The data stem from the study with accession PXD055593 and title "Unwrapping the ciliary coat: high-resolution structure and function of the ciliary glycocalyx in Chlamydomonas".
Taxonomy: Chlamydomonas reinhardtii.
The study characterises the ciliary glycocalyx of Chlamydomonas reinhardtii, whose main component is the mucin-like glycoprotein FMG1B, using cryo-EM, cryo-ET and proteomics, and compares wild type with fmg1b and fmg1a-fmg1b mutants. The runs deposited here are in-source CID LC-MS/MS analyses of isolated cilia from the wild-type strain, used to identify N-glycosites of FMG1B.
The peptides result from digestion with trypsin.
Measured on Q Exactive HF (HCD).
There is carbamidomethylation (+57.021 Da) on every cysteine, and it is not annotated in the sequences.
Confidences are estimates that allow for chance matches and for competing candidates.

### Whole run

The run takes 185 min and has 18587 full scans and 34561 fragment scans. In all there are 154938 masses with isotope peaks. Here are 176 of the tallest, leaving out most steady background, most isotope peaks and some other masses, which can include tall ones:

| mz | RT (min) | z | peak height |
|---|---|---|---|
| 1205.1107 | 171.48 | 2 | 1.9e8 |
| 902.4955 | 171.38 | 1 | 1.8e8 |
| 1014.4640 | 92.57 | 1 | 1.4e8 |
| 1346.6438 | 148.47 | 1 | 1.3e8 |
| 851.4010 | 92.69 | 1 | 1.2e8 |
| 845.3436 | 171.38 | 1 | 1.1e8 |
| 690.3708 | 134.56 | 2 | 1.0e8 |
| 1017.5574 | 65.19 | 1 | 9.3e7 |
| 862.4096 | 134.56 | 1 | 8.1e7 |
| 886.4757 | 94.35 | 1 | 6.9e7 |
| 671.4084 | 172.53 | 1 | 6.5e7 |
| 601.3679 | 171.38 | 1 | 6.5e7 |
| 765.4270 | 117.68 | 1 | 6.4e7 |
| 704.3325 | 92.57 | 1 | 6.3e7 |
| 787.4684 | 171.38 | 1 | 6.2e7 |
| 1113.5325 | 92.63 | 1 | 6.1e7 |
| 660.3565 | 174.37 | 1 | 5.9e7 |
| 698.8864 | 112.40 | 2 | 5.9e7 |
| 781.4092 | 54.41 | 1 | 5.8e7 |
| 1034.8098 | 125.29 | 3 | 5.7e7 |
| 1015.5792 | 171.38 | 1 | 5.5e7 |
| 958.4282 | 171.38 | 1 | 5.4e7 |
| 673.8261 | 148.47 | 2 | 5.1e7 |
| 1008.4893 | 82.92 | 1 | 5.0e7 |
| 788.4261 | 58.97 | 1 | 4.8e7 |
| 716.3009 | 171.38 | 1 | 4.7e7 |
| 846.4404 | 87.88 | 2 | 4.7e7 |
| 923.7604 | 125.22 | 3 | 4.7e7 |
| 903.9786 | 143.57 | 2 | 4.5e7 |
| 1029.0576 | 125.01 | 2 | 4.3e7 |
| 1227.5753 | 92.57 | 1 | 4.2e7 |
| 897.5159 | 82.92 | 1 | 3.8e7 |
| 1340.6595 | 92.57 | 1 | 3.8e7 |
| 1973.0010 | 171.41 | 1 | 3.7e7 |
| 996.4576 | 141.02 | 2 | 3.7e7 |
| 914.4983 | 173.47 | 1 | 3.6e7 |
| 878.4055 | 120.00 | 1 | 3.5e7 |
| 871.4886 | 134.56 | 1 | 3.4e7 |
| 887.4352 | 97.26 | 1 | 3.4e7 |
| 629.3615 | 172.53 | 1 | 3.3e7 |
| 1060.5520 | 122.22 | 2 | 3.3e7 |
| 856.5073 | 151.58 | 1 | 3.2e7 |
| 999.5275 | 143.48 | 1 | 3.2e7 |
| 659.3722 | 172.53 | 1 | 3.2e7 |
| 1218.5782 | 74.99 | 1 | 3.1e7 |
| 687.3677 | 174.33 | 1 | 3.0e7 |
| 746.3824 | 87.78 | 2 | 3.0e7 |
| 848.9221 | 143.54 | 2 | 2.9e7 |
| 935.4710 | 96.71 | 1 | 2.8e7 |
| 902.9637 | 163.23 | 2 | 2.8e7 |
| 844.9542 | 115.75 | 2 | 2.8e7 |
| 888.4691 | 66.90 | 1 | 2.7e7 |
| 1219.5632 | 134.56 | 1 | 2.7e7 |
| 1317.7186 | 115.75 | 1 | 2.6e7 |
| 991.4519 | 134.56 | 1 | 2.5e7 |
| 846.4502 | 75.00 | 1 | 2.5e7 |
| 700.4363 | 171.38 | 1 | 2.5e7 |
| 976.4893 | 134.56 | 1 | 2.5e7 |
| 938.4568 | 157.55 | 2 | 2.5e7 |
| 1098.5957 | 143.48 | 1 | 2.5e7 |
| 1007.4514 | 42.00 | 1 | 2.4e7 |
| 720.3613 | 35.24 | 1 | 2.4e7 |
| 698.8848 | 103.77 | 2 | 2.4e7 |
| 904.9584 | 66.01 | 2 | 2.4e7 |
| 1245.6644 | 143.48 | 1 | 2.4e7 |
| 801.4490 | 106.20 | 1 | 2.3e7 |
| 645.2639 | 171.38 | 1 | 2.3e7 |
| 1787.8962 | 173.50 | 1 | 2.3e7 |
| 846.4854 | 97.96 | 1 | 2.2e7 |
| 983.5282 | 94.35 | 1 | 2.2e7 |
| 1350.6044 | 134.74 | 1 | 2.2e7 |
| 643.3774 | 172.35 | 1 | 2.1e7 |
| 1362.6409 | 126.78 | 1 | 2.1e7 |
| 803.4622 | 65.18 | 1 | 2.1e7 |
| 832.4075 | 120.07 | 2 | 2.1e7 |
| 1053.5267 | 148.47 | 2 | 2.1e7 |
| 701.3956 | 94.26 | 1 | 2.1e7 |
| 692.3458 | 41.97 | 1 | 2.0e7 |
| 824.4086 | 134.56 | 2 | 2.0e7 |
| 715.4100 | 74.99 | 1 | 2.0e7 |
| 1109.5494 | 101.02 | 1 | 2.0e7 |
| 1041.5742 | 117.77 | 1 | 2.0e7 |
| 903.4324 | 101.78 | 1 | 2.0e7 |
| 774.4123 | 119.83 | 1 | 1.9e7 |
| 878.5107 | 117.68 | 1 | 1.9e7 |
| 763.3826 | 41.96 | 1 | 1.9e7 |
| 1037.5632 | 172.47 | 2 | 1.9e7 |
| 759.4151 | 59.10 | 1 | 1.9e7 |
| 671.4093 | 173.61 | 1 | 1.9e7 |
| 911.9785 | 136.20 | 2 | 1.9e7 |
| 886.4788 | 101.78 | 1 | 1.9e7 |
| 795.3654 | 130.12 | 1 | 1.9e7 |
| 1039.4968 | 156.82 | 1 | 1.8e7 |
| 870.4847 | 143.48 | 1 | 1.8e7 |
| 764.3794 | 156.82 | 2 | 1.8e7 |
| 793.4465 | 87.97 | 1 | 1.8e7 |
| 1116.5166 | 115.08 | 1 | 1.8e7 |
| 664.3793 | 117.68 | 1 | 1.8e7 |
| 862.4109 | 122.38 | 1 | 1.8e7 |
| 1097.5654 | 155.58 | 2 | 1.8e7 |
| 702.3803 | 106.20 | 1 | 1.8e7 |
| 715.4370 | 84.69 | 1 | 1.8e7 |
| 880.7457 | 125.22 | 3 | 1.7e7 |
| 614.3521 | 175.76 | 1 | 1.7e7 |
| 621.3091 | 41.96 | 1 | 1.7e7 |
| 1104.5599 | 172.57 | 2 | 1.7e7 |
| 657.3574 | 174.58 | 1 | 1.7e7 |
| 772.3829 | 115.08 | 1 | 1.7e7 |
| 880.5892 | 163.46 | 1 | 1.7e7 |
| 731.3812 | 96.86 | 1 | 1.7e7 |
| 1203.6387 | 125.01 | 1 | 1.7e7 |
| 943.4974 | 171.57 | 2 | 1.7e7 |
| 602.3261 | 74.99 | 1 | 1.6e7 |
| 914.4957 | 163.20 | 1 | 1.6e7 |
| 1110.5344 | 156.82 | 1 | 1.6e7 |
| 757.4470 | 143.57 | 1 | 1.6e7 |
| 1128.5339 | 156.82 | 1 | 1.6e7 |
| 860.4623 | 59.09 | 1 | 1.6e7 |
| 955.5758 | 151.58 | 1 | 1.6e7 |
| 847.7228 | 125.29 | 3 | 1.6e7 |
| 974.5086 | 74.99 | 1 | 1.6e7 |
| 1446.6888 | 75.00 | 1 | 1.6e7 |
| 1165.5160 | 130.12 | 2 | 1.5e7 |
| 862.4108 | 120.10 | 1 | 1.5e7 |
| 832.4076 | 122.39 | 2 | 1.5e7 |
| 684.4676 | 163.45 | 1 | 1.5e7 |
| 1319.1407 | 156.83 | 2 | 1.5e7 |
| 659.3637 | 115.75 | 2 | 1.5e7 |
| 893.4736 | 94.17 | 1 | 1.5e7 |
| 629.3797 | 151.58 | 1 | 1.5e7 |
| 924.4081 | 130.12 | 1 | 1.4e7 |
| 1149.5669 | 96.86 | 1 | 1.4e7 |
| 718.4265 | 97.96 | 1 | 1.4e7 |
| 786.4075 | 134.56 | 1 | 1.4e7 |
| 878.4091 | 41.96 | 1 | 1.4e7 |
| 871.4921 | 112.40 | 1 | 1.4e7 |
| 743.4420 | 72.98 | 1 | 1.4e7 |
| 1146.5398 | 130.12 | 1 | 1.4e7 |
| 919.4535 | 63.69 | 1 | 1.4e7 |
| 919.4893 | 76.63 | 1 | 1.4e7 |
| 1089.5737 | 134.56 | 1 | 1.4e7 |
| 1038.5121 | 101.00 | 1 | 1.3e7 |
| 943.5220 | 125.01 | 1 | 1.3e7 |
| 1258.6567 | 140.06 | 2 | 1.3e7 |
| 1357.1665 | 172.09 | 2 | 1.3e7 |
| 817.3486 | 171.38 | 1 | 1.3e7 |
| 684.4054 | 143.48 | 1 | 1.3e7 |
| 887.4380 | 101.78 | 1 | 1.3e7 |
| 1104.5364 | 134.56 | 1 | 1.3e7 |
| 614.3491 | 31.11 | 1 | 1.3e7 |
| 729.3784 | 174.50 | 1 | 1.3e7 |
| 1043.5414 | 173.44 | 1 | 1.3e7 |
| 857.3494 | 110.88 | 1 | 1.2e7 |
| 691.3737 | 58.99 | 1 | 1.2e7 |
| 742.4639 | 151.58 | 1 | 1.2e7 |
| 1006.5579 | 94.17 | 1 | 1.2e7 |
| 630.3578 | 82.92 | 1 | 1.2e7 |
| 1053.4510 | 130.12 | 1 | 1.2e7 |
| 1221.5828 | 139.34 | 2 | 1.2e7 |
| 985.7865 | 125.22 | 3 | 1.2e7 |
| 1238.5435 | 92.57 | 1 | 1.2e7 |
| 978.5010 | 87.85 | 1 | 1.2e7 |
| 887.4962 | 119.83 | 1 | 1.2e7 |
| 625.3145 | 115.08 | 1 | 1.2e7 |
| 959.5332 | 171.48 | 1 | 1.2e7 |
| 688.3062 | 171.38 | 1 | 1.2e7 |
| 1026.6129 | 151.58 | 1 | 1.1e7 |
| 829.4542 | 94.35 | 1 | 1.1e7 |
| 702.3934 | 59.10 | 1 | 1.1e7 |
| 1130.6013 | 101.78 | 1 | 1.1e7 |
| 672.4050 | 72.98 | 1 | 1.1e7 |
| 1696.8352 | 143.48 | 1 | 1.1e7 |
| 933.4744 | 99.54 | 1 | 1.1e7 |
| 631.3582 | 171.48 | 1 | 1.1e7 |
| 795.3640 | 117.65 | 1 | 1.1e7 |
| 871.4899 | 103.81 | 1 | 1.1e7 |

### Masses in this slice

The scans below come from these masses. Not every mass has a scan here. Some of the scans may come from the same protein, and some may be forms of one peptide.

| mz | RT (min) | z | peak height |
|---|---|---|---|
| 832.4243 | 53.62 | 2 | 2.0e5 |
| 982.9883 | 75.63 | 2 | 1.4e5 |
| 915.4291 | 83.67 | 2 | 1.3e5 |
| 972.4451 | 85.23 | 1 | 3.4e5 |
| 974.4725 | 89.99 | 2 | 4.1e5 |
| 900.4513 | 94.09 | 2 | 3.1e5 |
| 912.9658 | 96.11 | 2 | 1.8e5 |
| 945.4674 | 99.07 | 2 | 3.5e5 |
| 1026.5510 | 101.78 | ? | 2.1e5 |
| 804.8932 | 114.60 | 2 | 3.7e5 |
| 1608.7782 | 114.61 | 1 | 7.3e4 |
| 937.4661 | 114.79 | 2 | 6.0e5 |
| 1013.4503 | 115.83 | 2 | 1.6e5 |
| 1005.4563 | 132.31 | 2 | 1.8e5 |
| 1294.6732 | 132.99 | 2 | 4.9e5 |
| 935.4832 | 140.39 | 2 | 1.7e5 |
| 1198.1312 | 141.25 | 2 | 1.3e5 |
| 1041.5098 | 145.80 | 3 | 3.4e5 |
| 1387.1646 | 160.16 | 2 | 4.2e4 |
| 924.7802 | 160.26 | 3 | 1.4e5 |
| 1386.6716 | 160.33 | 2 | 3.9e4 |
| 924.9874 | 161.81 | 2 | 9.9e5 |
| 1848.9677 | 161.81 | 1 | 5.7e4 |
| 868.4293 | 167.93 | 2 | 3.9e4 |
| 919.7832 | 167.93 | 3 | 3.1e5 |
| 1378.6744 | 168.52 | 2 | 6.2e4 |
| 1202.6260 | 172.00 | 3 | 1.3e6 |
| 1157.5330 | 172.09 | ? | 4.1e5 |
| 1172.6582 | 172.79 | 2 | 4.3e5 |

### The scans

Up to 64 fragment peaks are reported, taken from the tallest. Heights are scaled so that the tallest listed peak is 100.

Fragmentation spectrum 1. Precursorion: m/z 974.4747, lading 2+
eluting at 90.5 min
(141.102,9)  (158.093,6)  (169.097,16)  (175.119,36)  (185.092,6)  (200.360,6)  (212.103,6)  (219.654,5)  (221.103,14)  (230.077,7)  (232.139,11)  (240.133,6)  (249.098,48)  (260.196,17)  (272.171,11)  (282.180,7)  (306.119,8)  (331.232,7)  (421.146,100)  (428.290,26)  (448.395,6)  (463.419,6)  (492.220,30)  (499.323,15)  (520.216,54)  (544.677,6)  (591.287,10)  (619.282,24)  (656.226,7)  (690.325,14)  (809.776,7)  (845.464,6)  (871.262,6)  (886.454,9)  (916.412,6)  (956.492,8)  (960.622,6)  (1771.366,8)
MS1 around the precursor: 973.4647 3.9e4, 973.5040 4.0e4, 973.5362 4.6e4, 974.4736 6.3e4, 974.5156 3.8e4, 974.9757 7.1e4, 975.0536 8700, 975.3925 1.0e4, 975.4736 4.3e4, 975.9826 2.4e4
Assigned peaks: 141.10 internal-AP-CO; 169.10 internal-AP; 221.10 a2; 230.08 internal-ND; 240.13 internal-APA; 249.10 b2; 260.20 y2; 282.18 internal-PAL; 306.12 b3; 331.23 y3; 421.15 b4; 428.29 y4; 492.22 a5; 499.32 y5; 520.22 b5; 591.29 a6; 619.28 b6; 690.33 b7; 886.45 y9
Top hit: [-17.0265]-QHGDVVAVTGDGTNDAPALK
Estimated probability: 0.99
Runners-up: none close

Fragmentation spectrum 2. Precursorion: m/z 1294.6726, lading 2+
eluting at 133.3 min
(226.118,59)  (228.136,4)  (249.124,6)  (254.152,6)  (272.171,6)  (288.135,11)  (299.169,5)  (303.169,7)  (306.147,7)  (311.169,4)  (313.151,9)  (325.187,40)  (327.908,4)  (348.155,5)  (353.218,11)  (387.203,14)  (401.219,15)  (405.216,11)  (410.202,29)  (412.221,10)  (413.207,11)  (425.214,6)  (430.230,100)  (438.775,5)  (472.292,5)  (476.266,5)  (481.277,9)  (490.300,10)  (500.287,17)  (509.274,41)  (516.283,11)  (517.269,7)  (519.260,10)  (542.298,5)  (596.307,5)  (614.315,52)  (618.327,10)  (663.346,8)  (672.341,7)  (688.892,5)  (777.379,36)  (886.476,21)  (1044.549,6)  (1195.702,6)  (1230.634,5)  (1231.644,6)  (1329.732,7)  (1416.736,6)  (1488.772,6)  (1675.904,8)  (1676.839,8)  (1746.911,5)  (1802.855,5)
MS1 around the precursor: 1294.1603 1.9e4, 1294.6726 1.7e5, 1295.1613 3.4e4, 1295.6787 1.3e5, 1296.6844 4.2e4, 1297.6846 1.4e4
Assigned peaks: 413.21 b6; 425.21 y3; 618.33 y5-NH3; 886.48 y8; 1044.55 y10; 1230.63 y12; 1231.64 y12 13C; 1329.73 y13; 1416.74 y14; 1746.91 y18
Top hit: GAGGLGLDAEASTASVSVSAPGPPLSYR via the M+1 peak
Estimated probability: 0.90
Runners-up: none close

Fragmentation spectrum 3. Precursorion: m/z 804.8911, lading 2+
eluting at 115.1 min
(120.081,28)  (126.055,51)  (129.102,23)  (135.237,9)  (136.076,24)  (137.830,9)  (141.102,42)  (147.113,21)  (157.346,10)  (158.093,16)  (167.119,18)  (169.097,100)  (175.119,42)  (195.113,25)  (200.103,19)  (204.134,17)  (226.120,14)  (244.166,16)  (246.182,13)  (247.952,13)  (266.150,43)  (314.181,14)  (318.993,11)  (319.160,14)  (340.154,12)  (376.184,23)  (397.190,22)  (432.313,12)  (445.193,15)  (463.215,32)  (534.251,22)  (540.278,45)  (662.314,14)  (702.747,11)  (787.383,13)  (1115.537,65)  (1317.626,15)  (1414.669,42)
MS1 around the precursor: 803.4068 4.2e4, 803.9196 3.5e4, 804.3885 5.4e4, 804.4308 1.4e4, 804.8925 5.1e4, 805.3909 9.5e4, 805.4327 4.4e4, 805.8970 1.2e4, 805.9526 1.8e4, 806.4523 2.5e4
Assigned peaks: 136.08 imm. Y; 158.09 y1-NH3; 167.12 a2; 175.12 y1; 195.11 b2; 266.15 internal-PPA; 397.19 internal-PPAM; 540.28 y4; 1115.54 y9; 1317.63 y11; 1414.67 y12
Top hit: PPPAMPSIYDTTYR
Estimated probability: 0.85
Runners-up: none close

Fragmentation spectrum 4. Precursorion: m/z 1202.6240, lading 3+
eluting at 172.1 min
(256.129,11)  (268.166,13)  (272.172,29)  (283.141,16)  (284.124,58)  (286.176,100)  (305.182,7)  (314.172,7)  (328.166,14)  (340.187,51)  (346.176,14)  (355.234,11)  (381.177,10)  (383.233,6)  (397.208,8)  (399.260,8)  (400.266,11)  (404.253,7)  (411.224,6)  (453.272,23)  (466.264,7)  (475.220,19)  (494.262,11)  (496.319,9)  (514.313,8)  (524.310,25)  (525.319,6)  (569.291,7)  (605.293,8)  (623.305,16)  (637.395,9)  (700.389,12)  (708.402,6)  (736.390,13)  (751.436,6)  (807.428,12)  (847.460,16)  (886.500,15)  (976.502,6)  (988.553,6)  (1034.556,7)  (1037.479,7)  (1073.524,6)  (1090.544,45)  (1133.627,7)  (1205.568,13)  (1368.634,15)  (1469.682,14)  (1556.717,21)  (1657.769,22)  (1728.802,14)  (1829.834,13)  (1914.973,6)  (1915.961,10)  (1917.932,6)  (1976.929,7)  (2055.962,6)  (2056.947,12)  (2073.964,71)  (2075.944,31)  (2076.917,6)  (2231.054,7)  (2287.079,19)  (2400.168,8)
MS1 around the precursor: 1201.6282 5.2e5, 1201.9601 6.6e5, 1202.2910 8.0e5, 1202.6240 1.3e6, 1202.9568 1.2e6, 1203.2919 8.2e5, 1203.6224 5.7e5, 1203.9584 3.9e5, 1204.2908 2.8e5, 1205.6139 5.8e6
Assigned peaks: 268.17 b3-H2O; 272.17 y2; 284.12 internal-PGE; 286.18 b3; 314.17 internal-ELA; 328.17 internal-PFT-H2O; 340.19 internal-EPL; 346.18 internal-PFT; 355.23 internal-LALG; 381.18 internal-PGEP; 397.21 internal-LPGE; 399.26 b4; 400.27 y3; 453.27 internal-PLEL; 494.26 internal-PGEPL; 496.32 b5; 514.31 y4; 524.31 internal-PLELA; 605.29 internal-PFTATS; 623.31 internal-PGEPLE; 637.40 internal-PLELAL; 700.39 y5; 847.46 y6; 976.50 y7; 1037.48 y17^2; 1073.52 y8-NH3; 1090.54 y8; 1205.57 y9; 1368.63 y10; 1469.68 y11; 1556.72 y12; 1657.77 y13; 1728.80 y14; 1829.83 y15; 1976.93 y16; 2055.96 y17-H2O; 2056.95 y17-NH3; 2073.96 y17; 2287.08 y20; 2400.17 y21
Top hit: TALLPGEPLELALGGVPFTATSTYDNEFWNKPR via the M+1 peak
Estimated probability: 0.99
Runners-up: none close

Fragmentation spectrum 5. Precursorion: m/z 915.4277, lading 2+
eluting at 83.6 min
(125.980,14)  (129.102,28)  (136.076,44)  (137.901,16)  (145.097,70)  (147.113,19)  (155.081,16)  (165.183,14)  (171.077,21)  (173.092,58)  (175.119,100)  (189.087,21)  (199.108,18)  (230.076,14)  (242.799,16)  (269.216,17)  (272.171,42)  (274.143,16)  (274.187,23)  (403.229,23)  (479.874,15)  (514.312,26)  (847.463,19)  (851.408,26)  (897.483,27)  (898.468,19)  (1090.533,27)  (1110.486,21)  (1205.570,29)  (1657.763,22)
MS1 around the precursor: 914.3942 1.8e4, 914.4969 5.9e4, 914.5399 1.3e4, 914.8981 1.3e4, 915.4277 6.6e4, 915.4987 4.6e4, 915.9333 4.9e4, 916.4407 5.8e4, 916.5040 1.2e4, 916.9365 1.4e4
Assigned peaks: 136.08 imm. Y; 145.10 a2; 155.08 b2-H2O; 171.08 internal-TS-H2O; 173.09 b2; 175.12 y1; 189.09 internal-TS; 230.08 internal-DN; 272.17 y2; 274.14 b3; 514.31 y4; 847.46 y6; 1090.53 y8; 1205.57 y9; 1657.76 y13
Top hit: TATSTYDNEFWNKPR
Estimated probability: 0.99
Runners-up: none close

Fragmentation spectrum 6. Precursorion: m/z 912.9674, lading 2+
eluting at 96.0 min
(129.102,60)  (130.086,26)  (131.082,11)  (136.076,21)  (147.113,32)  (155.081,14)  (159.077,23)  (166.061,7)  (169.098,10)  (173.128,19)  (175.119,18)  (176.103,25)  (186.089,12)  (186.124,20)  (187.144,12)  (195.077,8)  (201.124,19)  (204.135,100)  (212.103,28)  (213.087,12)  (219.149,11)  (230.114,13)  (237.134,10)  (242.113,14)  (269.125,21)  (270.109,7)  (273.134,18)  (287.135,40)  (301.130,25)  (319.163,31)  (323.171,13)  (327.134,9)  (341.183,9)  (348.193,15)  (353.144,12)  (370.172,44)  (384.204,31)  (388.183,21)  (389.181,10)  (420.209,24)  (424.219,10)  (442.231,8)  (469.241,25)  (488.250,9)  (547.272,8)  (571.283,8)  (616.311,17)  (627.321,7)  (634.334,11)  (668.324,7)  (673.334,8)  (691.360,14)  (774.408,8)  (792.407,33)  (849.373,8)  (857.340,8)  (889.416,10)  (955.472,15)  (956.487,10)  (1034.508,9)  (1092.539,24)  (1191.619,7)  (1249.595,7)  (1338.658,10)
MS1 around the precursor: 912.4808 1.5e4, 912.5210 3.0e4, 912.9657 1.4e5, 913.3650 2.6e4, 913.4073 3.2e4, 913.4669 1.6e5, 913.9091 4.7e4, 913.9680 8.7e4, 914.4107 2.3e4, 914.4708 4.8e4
Assigned peaks: 129.10 y1-H2O; 130.09 y1-NH3; 131.08 a2; 136.08 imm. Y; 147.11 y1; 159.08 b2; 173.13 internal-TV-CO; 186.09 internal-GQ; 186.12 y2-H2O; 201.12 internal-TV; 204.14 y2; 212.10 internal-QT-H2O; 230.11 internal-QT; 237.13 internal-VH; 269.13 b3-H2O; 270.11 b3-NH3; 273.13 internal-HY-CO; 287.14 b3; 301.13 internal-HY; 319.16 y3; 348.19 internal-TVF; 370.17 b4-H2O; 384.20 internal-FVH; 388.18 b4; 420.21 y4; 469.24 b5-H2O; 616.31 b6-H2O; 634.33 y6; 691.36 y7; 774.41 y8-H2O; 792.41 y8; 955.47 y9; 1092.54 y10; 1191.62 y11; 1338.66 y12
Top hit: TGQTVFVHYTGTLTDGK
Estimated probability: 0.99
Runners-up: none close

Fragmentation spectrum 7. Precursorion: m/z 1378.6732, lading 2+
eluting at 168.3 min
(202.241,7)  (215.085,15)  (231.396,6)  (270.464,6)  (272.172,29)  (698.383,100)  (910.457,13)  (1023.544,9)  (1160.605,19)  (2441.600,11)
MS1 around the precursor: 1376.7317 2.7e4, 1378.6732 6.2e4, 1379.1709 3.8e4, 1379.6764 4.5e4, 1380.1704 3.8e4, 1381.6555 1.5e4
Assigned peaks: 215.09 b2-H2O; 272.17 y2; 698.38 y6; 910.46 y8; 1023.54 y9; 1160.61 y10
Top hit: MTVVEGWFAGQQFDHLPDPSELPR
Estimated probability: 0.60
Runners-up: none close

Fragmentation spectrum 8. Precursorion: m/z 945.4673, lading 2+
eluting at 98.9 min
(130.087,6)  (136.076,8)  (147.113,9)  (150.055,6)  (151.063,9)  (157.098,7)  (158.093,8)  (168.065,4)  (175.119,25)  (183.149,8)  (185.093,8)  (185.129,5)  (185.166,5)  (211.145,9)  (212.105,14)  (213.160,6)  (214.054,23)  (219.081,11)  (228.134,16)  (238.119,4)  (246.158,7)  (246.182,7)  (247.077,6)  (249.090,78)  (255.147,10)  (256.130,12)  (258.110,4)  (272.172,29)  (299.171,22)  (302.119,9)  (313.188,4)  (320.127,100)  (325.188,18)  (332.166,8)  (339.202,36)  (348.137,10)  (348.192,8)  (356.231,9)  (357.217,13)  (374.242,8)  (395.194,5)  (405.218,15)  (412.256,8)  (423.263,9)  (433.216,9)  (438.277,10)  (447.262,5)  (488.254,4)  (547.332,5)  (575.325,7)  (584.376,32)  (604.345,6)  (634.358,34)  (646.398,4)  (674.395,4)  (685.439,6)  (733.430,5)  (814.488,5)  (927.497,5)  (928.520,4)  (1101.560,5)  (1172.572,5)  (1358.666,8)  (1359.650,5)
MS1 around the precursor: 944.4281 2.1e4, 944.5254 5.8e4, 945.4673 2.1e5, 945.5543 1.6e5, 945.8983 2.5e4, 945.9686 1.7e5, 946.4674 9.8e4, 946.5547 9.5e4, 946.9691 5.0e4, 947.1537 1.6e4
Assigned peaks: 130.09 y1-NH3; 147.11 y1; 185.09 b2-CH4SO; 246.18 y2; 249.09 b2; 256.13 b3-CH4SO; 258.11 internal-GEA; 302.12 b3-H2O; 320.13 b3; 332.17 internal-M[+15.9949]AL; 339.20 internal-PLQ; 356.23 y3-H2O; 357.22 y3-NH3; 374.24 y3; 405.22 a4; 433.22 b4; 584.38 y5; 1101.56 y10; 1172.57 y11; 1358.67 y13
Top hit: TM[+15.9949]ALVGEAGDDETPLQVK
Estimated probability: 0.99
Runners-up: none close

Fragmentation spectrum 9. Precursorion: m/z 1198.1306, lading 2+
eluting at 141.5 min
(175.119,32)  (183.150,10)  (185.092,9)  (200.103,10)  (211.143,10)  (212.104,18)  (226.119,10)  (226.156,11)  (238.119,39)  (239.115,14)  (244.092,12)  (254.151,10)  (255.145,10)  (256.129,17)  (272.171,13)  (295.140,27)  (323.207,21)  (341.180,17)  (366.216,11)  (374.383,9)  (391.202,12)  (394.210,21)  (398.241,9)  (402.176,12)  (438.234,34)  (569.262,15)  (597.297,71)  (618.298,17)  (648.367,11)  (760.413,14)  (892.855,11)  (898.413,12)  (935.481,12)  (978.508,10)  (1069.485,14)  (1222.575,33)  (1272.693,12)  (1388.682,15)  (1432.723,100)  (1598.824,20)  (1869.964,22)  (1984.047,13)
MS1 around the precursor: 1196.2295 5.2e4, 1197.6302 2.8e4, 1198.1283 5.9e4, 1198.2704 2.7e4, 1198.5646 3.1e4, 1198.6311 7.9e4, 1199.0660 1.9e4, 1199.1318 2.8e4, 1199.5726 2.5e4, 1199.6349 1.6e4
Assigned peaks: 175.12 y1; 183.15 internal-IP-CO; 211.14 internal-IP; 212.10 internal-GPG; 226.16 a3; 238.12 internal-PGT-H2O; 254.15 b3; 256.13 internal-PGT; 323.21 internal-PPK; 341.18 internal-PKD; 394.21 b5-H2O; 438.23 internal-PPKD; 597.30 y5; 648.37 internal-PPKDPL; 935.48 y16^2; 978.51 b19^2; 1222.58 y10; 1432.72 y12; 1869.96 y16
Top hit: VGPGTIPPKDPLPWLNDGTTYR via the M+1 peak
Estimated probability: 0.90
Runners-up: none close

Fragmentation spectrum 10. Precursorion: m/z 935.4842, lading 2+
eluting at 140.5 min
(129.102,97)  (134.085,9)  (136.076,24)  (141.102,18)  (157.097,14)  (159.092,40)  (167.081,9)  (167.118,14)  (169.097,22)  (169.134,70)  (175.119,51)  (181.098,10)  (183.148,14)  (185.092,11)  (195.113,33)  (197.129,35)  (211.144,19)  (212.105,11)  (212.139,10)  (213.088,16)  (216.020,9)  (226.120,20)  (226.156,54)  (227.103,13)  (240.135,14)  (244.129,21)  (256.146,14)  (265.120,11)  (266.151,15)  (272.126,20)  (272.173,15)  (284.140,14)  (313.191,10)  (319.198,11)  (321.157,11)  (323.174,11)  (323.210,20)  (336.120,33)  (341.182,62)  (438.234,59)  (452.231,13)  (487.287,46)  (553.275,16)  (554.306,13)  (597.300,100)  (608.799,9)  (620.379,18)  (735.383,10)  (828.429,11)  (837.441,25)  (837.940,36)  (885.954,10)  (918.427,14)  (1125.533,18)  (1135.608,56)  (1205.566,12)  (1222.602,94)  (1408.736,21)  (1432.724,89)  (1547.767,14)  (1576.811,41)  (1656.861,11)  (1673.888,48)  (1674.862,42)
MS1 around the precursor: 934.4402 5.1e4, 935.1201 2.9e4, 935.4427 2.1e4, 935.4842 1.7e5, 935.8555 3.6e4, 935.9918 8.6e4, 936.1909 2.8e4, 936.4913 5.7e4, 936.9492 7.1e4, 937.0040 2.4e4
Assigned peaks: 136.08 imm. Y; 159.09 imm. W; 167.12 a2; 175.12 y1; 195.11 b2; 321.16 y2-NH3; 323.21 b3; 341.18 internal-PKD; 438.23 b4; 597.30 y5; 1125.53 y9; 1205.57 y10-NH3; 1432.72 y12
Top hit: PPKDPLPWLNDGTTYR
Estimated probability: 0.90
Runners-up: none close

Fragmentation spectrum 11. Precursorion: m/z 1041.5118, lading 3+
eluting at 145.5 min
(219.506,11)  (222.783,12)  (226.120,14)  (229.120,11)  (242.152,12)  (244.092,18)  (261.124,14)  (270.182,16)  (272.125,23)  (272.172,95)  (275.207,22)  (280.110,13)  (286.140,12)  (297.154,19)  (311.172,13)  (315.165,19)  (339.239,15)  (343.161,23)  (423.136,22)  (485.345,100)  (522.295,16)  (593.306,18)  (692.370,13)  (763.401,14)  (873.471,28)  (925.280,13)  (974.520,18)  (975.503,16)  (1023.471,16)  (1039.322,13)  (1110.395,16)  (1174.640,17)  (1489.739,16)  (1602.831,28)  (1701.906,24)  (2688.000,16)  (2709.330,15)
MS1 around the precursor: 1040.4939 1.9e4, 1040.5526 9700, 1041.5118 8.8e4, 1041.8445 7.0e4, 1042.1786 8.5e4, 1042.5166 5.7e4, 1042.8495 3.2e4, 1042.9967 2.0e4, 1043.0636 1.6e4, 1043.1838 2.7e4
Assigned peaks: 244.09 internal-ADG; 270.18 b3; 272.13 internal-DGV; 275.21 y2; 286.14 internal-VAD; 339.24 internal-PIK; 343.16 internal-VADG; 423.14 internal-CFD; 485.35 y4; 873.47 y8; 974.52 y9; 1174.64 y11; 1489.74 y14; 1602.83 y15; 1701.91 y16
Top hit: VVADGVCFDCQGLVIDEASLTGESDPIKK
Estimated probability: 0.90
Runners-up: none close

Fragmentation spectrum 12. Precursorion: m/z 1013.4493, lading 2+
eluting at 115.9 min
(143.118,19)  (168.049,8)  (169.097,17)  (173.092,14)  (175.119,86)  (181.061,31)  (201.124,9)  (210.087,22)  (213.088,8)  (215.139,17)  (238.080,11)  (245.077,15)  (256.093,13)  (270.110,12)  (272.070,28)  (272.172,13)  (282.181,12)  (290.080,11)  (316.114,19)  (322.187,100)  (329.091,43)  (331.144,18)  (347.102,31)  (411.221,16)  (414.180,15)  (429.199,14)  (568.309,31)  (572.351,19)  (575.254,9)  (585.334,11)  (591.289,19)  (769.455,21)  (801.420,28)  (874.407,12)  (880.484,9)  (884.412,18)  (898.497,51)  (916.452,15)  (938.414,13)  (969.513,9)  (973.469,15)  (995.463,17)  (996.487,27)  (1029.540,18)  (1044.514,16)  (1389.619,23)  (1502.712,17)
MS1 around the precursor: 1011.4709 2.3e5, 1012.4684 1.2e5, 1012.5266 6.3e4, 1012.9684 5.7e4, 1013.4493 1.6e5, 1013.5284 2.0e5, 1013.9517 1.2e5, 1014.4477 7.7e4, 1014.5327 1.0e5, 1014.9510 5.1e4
Assigned peaks: 175.12 y1; 270.11 internal-GPD; 272.07 b2-H2O; 290.08 b2; 316.11 internal-EDA; 322.19 y2; 329.09 b3-H2O; 331.14 internal-CGI; 347.10 b3; 591.29 y5; 874.41 y8-CH4SO; 973.47 y9-CH4SO; 1044.51 y10-CH4SO; 1389.62 y13-CH4SO; 1502.71 y14-CH4SO
Top hit: ECGILTEDAVAM[+15.9949]EGPDFR
Estimated probability: 0.90
Runners-up: none close

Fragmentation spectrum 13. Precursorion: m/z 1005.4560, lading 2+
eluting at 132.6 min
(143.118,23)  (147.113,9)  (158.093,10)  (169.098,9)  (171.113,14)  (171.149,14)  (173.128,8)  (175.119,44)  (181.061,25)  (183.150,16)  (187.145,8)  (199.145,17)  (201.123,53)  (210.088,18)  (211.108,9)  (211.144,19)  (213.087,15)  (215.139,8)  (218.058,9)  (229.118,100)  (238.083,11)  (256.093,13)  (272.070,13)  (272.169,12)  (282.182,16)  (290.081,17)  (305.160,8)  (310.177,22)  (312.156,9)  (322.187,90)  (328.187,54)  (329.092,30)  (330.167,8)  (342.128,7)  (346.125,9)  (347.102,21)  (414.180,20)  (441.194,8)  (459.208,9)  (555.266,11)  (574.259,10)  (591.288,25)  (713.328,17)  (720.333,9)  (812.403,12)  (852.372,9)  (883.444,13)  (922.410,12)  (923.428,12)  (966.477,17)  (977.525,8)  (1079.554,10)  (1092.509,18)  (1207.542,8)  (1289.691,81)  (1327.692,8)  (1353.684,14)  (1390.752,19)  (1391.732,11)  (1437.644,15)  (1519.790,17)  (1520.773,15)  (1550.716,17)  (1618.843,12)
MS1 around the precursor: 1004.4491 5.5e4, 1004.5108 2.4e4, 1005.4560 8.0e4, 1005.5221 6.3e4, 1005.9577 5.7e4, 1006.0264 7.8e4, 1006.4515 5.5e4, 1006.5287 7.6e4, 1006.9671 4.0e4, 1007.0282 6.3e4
Against scan 12, this peptide measures about 15.99 Da lighter. The peaks in common include that scan's b2, b3, y1, y2 and y5.
Assigned peaks: 158.09 y1-NH3; 175.12 y1; 272.07 b2-H2O; 290.08 b2; 305.16 y2-NH3; 322.19 y2; 329.09 b3-H2O; 346.13 internal-TED; 347.10 b3; 459.21 internal-LTED; 555.27 b5-H2O; 574.26 y5-NH3; 591.29 y5; 720.33 y6; 922.41 y8; 1092.51 y10; 1207.54 y11; 1437.64 y13; 1550.72 y14
Top hit: ECGILTEDAVAMEGPDFR
Estimated probability: 0.99
Runners-up: none close

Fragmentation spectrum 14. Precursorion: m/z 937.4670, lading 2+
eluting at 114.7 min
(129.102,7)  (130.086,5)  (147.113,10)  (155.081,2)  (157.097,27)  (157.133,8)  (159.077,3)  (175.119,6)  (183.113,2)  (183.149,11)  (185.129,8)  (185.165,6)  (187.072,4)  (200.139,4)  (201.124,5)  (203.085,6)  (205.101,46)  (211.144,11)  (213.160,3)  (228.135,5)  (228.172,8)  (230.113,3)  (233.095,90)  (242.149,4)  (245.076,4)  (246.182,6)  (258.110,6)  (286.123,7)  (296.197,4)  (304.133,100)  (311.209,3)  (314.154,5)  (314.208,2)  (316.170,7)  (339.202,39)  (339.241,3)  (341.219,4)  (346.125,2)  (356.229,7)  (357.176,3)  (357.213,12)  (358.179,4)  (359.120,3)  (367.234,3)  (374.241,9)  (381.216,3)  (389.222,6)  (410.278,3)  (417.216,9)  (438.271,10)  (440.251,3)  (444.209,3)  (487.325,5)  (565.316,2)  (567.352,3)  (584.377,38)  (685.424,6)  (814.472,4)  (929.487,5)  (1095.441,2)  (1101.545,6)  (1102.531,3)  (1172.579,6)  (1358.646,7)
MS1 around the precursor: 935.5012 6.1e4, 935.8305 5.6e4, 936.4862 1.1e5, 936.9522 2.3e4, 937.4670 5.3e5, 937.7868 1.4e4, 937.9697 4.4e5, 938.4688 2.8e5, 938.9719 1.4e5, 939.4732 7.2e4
Relative to scan 8, this peptide measures about 16.00 Da lighter. Shared peaks include that scan's y1, y2, y3, y5, y10, y11 and y13. Shifted by that mass: that scan's b2 to 233.10, b3 to 304.13, b4 to 417.22.
Assigned peaks: 129.10 y1-H2O; 130.09 y1-NH3; 147.11 y1; 157.10 internal-VG; 157.13 internal-AL-CO; 159.08 internal-GE-CO; 183.15 internal-PL-CO; 185.13 internal-AL; 185.17 internal-LV-CO; 187.07 internal-GE; 200.14 internal-QV-CO; 203.09 internal-MA; 205.10 a2; 211.14 internal-PL; 213.16 internal-LV; 228.14 internal-QV; 228.17 y2-H2O; 233.10 b2; 242.15 internal-LQ; 245.08 internal-DE; 246.18 y2; 258.11 internal-GEA; 286.12 b3-H2O; 304.13 b3; 316.17 internal-MAL; 339.20 internal-PLQ; 341.22 internal-LQV; 346.13 internal-DET; 356.23 y3-H2O; 357.18 internal-VGEA; 357.21 y3-NH3; 359.12 internal-AGDD; 374.24 y3; 389.22 a4; 417.22 b4; 438.27 internal-PLQV; 440.25 internal-TPLQ; 487.33 y4; 567.35 y5-NH3; 584.38 y5; 685.42 y6; 814.47 y7; 929.49 y8; 1101.55 y10; 1172.58 y11; 1358.65 y13
Top hit: TMALVGEAGDDETPLQVK
Estimated probability: 0.99
Runners-up: none close

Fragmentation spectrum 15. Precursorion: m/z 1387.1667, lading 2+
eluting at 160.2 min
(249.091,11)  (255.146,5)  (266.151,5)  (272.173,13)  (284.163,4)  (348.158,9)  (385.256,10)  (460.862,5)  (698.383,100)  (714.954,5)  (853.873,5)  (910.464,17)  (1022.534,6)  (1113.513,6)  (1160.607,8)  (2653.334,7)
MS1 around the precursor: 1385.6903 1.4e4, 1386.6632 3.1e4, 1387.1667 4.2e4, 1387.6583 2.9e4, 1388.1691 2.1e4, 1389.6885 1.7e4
Assigned peaks: 249.09 b2; 255.15 y2-NH3; 272.17 y2; 284.16 b3-CH4SO; 348.16 b3; 385.26 y3; 698.38 y6; 910.46 y8; 1160.61 y10
Top hit: M[+15.9949]TVVEGWFAGQQFDHLPDPSELPR via the M+1 peak
Estimated probability: 0.85
Runners-up: none close

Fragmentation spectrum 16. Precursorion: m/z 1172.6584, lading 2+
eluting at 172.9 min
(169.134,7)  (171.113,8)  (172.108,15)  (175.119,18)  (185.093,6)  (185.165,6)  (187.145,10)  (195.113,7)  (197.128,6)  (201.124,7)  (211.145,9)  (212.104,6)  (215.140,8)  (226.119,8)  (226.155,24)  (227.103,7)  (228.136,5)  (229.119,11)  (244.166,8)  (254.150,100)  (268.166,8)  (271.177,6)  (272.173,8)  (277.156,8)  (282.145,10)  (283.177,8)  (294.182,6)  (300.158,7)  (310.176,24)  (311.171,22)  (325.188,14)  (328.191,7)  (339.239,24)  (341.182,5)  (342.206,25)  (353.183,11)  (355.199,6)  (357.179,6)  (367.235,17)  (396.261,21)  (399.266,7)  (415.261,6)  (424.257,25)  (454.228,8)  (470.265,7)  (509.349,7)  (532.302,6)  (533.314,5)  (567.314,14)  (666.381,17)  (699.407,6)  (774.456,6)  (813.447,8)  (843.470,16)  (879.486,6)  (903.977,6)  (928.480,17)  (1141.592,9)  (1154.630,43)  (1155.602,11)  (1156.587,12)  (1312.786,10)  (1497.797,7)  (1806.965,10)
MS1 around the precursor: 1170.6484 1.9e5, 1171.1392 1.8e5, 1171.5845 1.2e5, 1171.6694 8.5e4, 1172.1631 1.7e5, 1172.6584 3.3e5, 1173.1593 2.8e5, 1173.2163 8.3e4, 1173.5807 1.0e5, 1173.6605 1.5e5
Assigned peaks: 171.11 b2; 268.17 b3; 310.18 y2; 325.19 b4; 396.26 a5; 424.26 b5; 879.49 y7; 903.98 y16^2; 1141.59 y9; 1806.97 y16
Top hit: GIPGVIPPSATLVFDVELLDYK via the M+1 peak
Estimated probability: 0.85
Runners-up: none close

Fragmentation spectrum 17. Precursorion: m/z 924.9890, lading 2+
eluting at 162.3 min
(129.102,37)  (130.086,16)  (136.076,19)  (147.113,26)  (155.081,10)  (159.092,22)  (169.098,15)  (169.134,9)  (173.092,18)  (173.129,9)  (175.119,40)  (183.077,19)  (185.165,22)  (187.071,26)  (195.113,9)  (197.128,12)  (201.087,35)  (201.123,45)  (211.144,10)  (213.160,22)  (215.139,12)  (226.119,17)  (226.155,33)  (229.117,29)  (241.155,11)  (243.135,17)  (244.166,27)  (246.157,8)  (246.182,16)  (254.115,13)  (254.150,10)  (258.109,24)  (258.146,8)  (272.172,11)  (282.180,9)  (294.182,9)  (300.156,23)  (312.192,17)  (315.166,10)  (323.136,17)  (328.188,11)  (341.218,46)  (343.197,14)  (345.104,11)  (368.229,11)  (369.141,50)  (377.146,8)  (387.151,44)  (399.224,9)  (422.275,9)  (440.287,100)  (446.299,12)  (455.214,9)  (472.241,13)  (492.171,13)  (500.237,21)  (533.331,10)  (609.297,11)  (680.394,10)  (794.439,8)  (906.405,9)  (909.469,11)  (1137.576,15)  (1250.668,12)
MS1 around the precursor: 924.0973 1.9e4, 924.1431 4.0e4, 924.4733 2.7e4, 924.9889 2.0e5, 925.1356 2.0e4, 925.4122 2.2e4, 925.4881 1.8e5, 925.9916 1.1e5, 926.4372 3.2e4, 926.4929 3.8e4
Assigned peaks: 129.10 y1-H2O; 130.09 y1-NH3; 147.11 y1; 173.09 a2; 183.08 b2-H2O; 201.09 b2; 246.18 y2; 254.12 b3-H2O; 258.11 internal-AAD; 300.16 internal-ADI; 328.19 internal-DIV; 345.10 internal-DDN; 369.14 b4-H2O; 377.15 internal-DNF; 387.15 b4; 399.22 internal-ADIV; 446.30 y4; 472.24 a5; 492.17 internal-DDNF; 500.24 b5; 533.33 y5; 680.39 y6; 794.44 y7; 909.47 y8; 1137.58 y10; 1250.67 y11
Top hit: EAADIVILDDNFSSIVK
Estimated probability: 0.99
Runners-up: none close

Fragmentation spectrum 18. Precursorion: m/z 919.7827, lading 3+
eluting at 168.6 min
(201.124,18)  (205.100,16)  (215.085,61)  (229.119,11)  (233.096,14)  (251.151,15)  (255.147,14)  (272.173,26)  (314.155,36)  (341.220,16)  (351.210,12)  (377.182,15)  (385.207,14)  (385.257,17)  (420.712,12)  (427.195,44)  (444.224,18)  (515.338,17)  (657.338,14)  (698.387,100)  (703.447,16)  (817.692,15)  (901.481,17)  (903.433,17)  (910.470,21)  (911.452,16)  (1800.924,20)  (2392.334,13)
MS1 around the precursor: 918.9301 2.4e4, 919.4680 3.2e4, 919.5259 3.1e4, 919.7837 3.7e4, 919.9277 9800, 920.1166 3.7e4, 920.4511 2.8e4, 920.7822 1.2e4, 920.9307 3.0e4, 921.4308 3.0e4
Assigned peaks: 201.12 internal-TV; 205.10 a2; 215.09 b2-H2O; 229.12 internal-VE; 233.10 b2; 251.15 internal-HL; 255.15 y2-NH3; 272.17 y2; 314.16 b3-H2O; 385.21 internal-VVEG; 385.26 y3; 698.39 y6; 910.47 y8
Top hit: MTVVEGWFAGQQFDHLPDPSELPR via the M+1 peak
Estimated probability: 0.60
Runners-up: none close

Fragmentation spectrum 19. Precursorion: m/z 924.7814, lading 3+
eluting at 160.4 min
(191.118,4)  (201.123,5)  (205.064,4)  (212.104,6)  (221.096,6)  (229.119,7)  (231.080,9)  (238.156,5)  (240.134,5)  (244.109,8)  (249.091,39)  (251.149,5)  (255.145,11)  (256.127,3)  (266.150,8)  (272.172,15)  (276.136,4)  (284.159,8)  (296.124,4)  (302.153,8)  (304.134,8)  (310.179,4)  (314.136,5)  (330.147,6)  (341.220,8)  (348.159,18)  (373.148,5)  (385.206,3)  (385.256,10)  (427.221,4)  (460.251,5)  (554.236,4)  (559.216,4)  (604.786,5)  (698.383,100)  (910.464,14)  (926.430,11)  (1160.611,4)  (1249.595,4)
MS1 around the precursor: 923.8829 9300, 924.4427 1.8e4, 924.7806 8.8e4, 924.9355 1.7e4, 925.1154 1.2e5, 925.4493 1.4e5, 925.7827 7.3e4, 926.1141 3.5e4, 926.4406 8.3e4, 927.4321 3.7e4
Assigned peaks: 201.12 internal-TV; 221.10 a2; 229.12 internal-VE; 231.08 b2-H2O; 244.11 internal-GW; 249.09 b2; 251.15 internal-HL; 255.15 y2-NH3; 272.17 y2; 276.14 internal-QF; 284.16 b3-CH4SO; 296.12 internal-PSE-H2O; 314.14 internal-PSE; 330.15 b3-H2O; 348.16 b3; 373.15 internal-EGW; 385.21 internal-VVEG; 385.26 y3; 427.22 internal-PSEL; 698.38 y6; 910.46 y8; 1160.61 y10
Top hit: M[+15.9949]TVVEGWFAGQQFDHLPDPSELPR
Estimated probability: 0.90
Runners-up: none close

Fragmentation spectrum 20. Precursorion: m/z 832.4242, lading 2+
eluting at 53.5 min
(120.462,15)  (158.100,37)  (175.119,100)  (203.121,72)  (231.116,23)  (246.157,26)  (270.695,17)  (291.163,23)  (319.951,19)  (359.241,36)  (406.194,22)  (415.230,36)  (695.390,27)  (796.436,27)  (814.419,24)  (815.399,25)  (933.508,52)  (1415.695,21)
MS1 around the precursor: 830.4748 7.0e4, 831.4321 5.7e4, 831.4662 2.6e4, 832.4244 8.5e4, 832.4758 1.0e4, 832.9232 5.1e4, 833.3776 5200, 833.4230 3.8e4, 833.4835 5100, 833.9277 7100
Assigned peaks: 175.12 y1; 203.12 a2; 231.12 b2; 246.16 y2; 359.24 y3; 695.39 y6; 796.44 y7; 933.51 y8; 1415.70 y13-H2O
Top hit: MVTGDNIHTAQHIAR
Estimated probability: 0.99
Runners-up: none close

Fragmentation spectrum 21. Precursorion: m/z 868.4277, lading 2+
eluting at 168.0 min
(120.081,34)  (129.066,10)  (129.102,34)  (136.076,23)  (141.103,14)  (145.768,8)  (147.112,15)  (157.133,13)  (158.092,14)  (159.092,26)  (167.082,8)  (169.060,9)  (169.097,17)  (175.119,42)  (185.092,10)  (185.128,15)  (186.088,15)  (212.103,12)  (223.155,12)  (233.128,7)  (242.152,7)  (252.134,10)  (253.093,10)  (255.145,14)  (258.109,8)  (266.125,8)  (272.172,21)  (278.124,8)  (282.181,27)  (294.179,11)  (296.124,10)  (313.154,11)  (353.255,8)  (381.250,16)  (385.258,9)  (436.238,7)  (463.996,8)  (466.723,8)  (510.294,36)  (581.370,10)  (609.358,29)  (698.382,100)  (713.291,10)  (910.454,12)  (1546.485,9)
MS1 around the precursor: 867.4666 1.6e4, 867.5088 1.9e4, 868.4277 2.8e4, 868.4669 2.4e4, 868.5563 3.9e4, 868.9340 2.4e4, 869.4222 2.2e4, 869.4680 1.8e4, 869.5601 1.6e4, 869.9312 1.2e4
Compared with scan 19, the neutral mass is about 1036.48 Da lighter. Shared peaks include scan 19's y2, y3, y6 and y8.
Assigned peaks: 120.08 imm. F; 158.09 a2; 169.06 b2-NH3; 175.12 y1; 186.09 b2; 255.15 y2-NH3; 272.17 y2; 385.26 y3; 698.38 y6; 713.29 b6; 910.45 y8
Top hit: GQQFDHLPDPSELPR
Estimated probability: 0.99
Runners-up: none close

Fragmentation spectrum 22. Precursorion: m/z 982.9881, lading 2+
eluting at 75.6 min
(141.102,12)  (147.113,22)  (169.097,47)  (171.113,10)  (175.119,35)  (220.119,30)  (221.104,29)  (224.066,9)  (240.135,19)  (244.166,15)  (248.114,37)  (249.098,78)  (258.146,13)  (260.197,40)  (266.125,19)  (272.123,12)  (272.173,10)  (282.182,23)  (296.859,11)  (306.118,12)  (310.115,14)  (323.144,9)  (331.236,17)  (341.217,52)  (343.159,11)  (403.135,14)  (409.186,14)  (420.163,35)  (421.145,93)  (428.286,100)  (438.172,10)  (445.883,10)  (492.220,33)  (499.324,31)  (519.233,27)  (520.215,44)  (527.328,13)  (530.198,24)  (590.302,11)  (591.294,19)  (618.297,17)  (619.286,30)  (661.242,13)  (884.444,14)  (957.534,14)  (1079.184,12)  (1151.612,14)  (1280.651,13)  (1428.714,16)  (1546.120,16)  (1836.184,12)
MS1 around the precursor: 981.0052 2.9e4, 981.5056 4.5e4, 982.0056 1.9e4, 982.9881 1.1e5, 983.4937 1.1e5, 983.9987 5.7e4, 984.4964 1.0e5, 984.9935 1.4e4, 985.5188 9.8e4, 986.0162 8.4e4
Compared with scan 1, the neutral mass is about 17.03 Da heavier. Shared peaks include scan 1's y2, y3, y4 and y5. Shifted by that mass: scan 1's b2 to 266.13, b3 to 323.14, b4 to 438.17.
Assigned peaks: 141.10 internal-AP-CO; 147.11 y1; 169.10 internal-AP; 171.11 internal-VA; 240.14 internal-APA; 248.11 b2-H2O; 249.10 b2-NH3; 258.15 internal-VTG; 260.20 y2; 266.13 b2; 272.12 internal-GDV; 282.18 internal-PAL; 306.12 b3-NH3; 310.12 internal-HGD; 323.14 b3; 331.24 y3; 409.19 internal-HGDV; 420.16 b4-H2O; 421.15 b4-NH3; 428.29 y4; 438.17 b4; 499.32 y5; 519.23 b5-H2O; 520.22 b5-NH3; 618.30 b6-H2O; 619.29 b13^2; 1428.71 y15
Top hit: QHGDVVAVTGDGTNDAPALK
Estimated probability: 0.99
Runners-up: none close

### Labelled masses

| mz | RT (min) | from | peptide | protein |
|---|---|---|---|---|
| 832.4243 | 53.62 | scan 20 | MVTGDNIHTAQHIAR | Calcium-transporting ATPase (A0A2K3D2Z5) |
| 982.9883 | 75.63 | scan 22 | QHGDVVAVTGDGTNDAPALK | Calcium-transporting ATPase (A0A2K3D2Z5) |
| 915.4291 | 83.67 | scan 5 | TATSTYDNEFWNKPR | Uncharacterized protein (A8IY81) |
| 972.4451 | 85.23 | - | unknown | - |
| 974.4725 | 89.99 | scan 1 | [-17.0265]-QHGDVVAVTGDGTNDAPALK | Calcium-transporting ATPase (A0A2K3D2Z5) |
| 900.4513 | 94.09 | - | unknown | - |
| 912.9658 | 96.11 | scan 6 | TGQTVFVHYTGTLTDGK | peptidylprolyl isomerase (A8HUK0) |
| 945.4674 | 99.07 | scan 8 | TM[+15.9949]ALVGEAGDDETPLQVK | Calcium-transporting ATPase (A0A2K3D2Z5) |
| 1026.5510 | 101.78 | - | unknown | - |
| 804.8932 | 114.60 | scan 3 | PPPAMPSIYDTTYR | Uncharacterized protein (A8IY81) |
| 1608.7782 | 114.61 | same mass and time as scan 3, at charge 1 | PPPAMPSIYDTTYR | Uncharacterized protein (A8IY81) |
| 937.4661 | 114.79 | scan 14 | TMALVGEAGDDETPLQVK | Calcium-transporting ATPase (A0A2K3D2Z5) |
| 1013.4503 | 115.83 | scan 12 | ECGILTEDAVAM[+15.9949]EGPDFR | Calcium-transporting ATPase (A0A2K3D2Z5) |
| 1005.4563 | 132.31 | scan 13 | ECGILTEDAVAMEGPDFR | Calcium-transporting ATPase (A0A2K3D2Z5) |
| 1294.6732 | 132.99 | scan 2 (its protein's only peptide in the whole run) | GAGGLGLDAEASTASVSVSAPGPPLSYR via the M+1 peak | Pentacotripeptide-repeat region of PRORP domain-containing protein (A0A2K3E8H3) (rests on one peptide) |
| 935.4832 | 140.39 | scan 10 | PPKDPLPWLNDGTTYR | Uncharacterized protein (A8IY81) |
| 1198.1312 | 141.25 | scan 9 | VGPGTIPPKDPLPWLNDGTTYR via the M+1 peak | Uncharacterized protein (A8IY81) |
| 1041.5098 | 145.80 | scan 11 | VVADGVCFDCQGLVIDEASLTGESDPIKK | Calcium-transporting ATPase (A0A2K3D2Z5) |
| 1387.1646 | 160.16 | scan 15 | M[+15.9949]TVVEGWFAGQQFDHLPDPSELPR via the M+1 peak | Calcium-transporting ATPase (A0A2K3D2Z5) |
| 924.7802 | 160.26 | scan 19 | M[+15.9949]TVVEGWFAGQQFDHLPDPSELPR | Calcium-transporting ATPase (A0A2K3D2Z5) |
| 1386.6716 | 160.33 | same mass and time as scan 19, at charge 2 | M[+15.9949]TVVEGWFAGQQFDHLPDPSELPR | Calcium-transporting ATPase (A0A2K3D2Z5) |
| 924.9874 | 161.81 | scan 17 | EAADIVILDDNFSSIVK | Calcium-transporting ATPase (A0A2K3D2Z5) |
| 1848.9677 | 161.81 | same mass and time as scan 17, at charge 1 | EAADIVILDDNFSSIVK | Calcium-transporting ATPase (A0A2K3D2Z5) |
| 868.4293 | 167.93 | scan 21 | GQQFDHLPDPSELPR | Calcium-transporting ATPase (A0A2K3D2Z5) |
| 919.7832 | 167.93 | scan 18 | MTVVEGWFAGQQFDHLPDPSELPR via the M+1 peak (uncertain) | Calcium-transporting ATPase (A0A2K3D2Z5), if the peptide is right |
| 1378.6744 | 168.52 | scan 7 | MTVVEGWFAGQQFDHLPDPSELPR (uncertain) | Calcium-transporting ATPase (A0A2K3D2Z5), if the peptide is right |
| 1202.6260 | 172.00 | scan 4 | TALLPGEPLELALGGVPFTATSTYDNEFWNKPR via the M+1 peak | Uncharacterized protein (A8IY81) |
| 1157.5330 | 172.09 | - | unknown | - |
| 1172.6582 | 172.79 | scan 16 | GIPGVIPPSATLVFDVELLDYK via the M+1 peak | peptidylprolyl isomerase (A8HUK0) |

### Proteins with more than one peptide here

- Scans 1, 8, 11, 12, 13, 14, 15, 17, 19, 20, 21 and 22: 8 peptides of Calcium-transporting ATPase (CHLRE_12g505350v5, A0A2K3D2Z5). These scans cover residues 196-224, 259-276, 389-412, 604-636, 670-689 and 707-723 of its 1127 residues. Scans 7 and 18 may belong here too.
- Scans 3, 4, 5, 9 and 10: 5 peptides of Uncharacterized protein (CHLRE_12g545850v5, A8IY81). These scans cover residues 83-115, 166-179 and 191-212 of its 391 residues.
- Scans 6 and 16: 2 peptides of peptidylprolyl isomerase (CHLRE_13g586300v5, A8HUK0). These scans cover residues 19-35 and 87-108 of its 108 residues.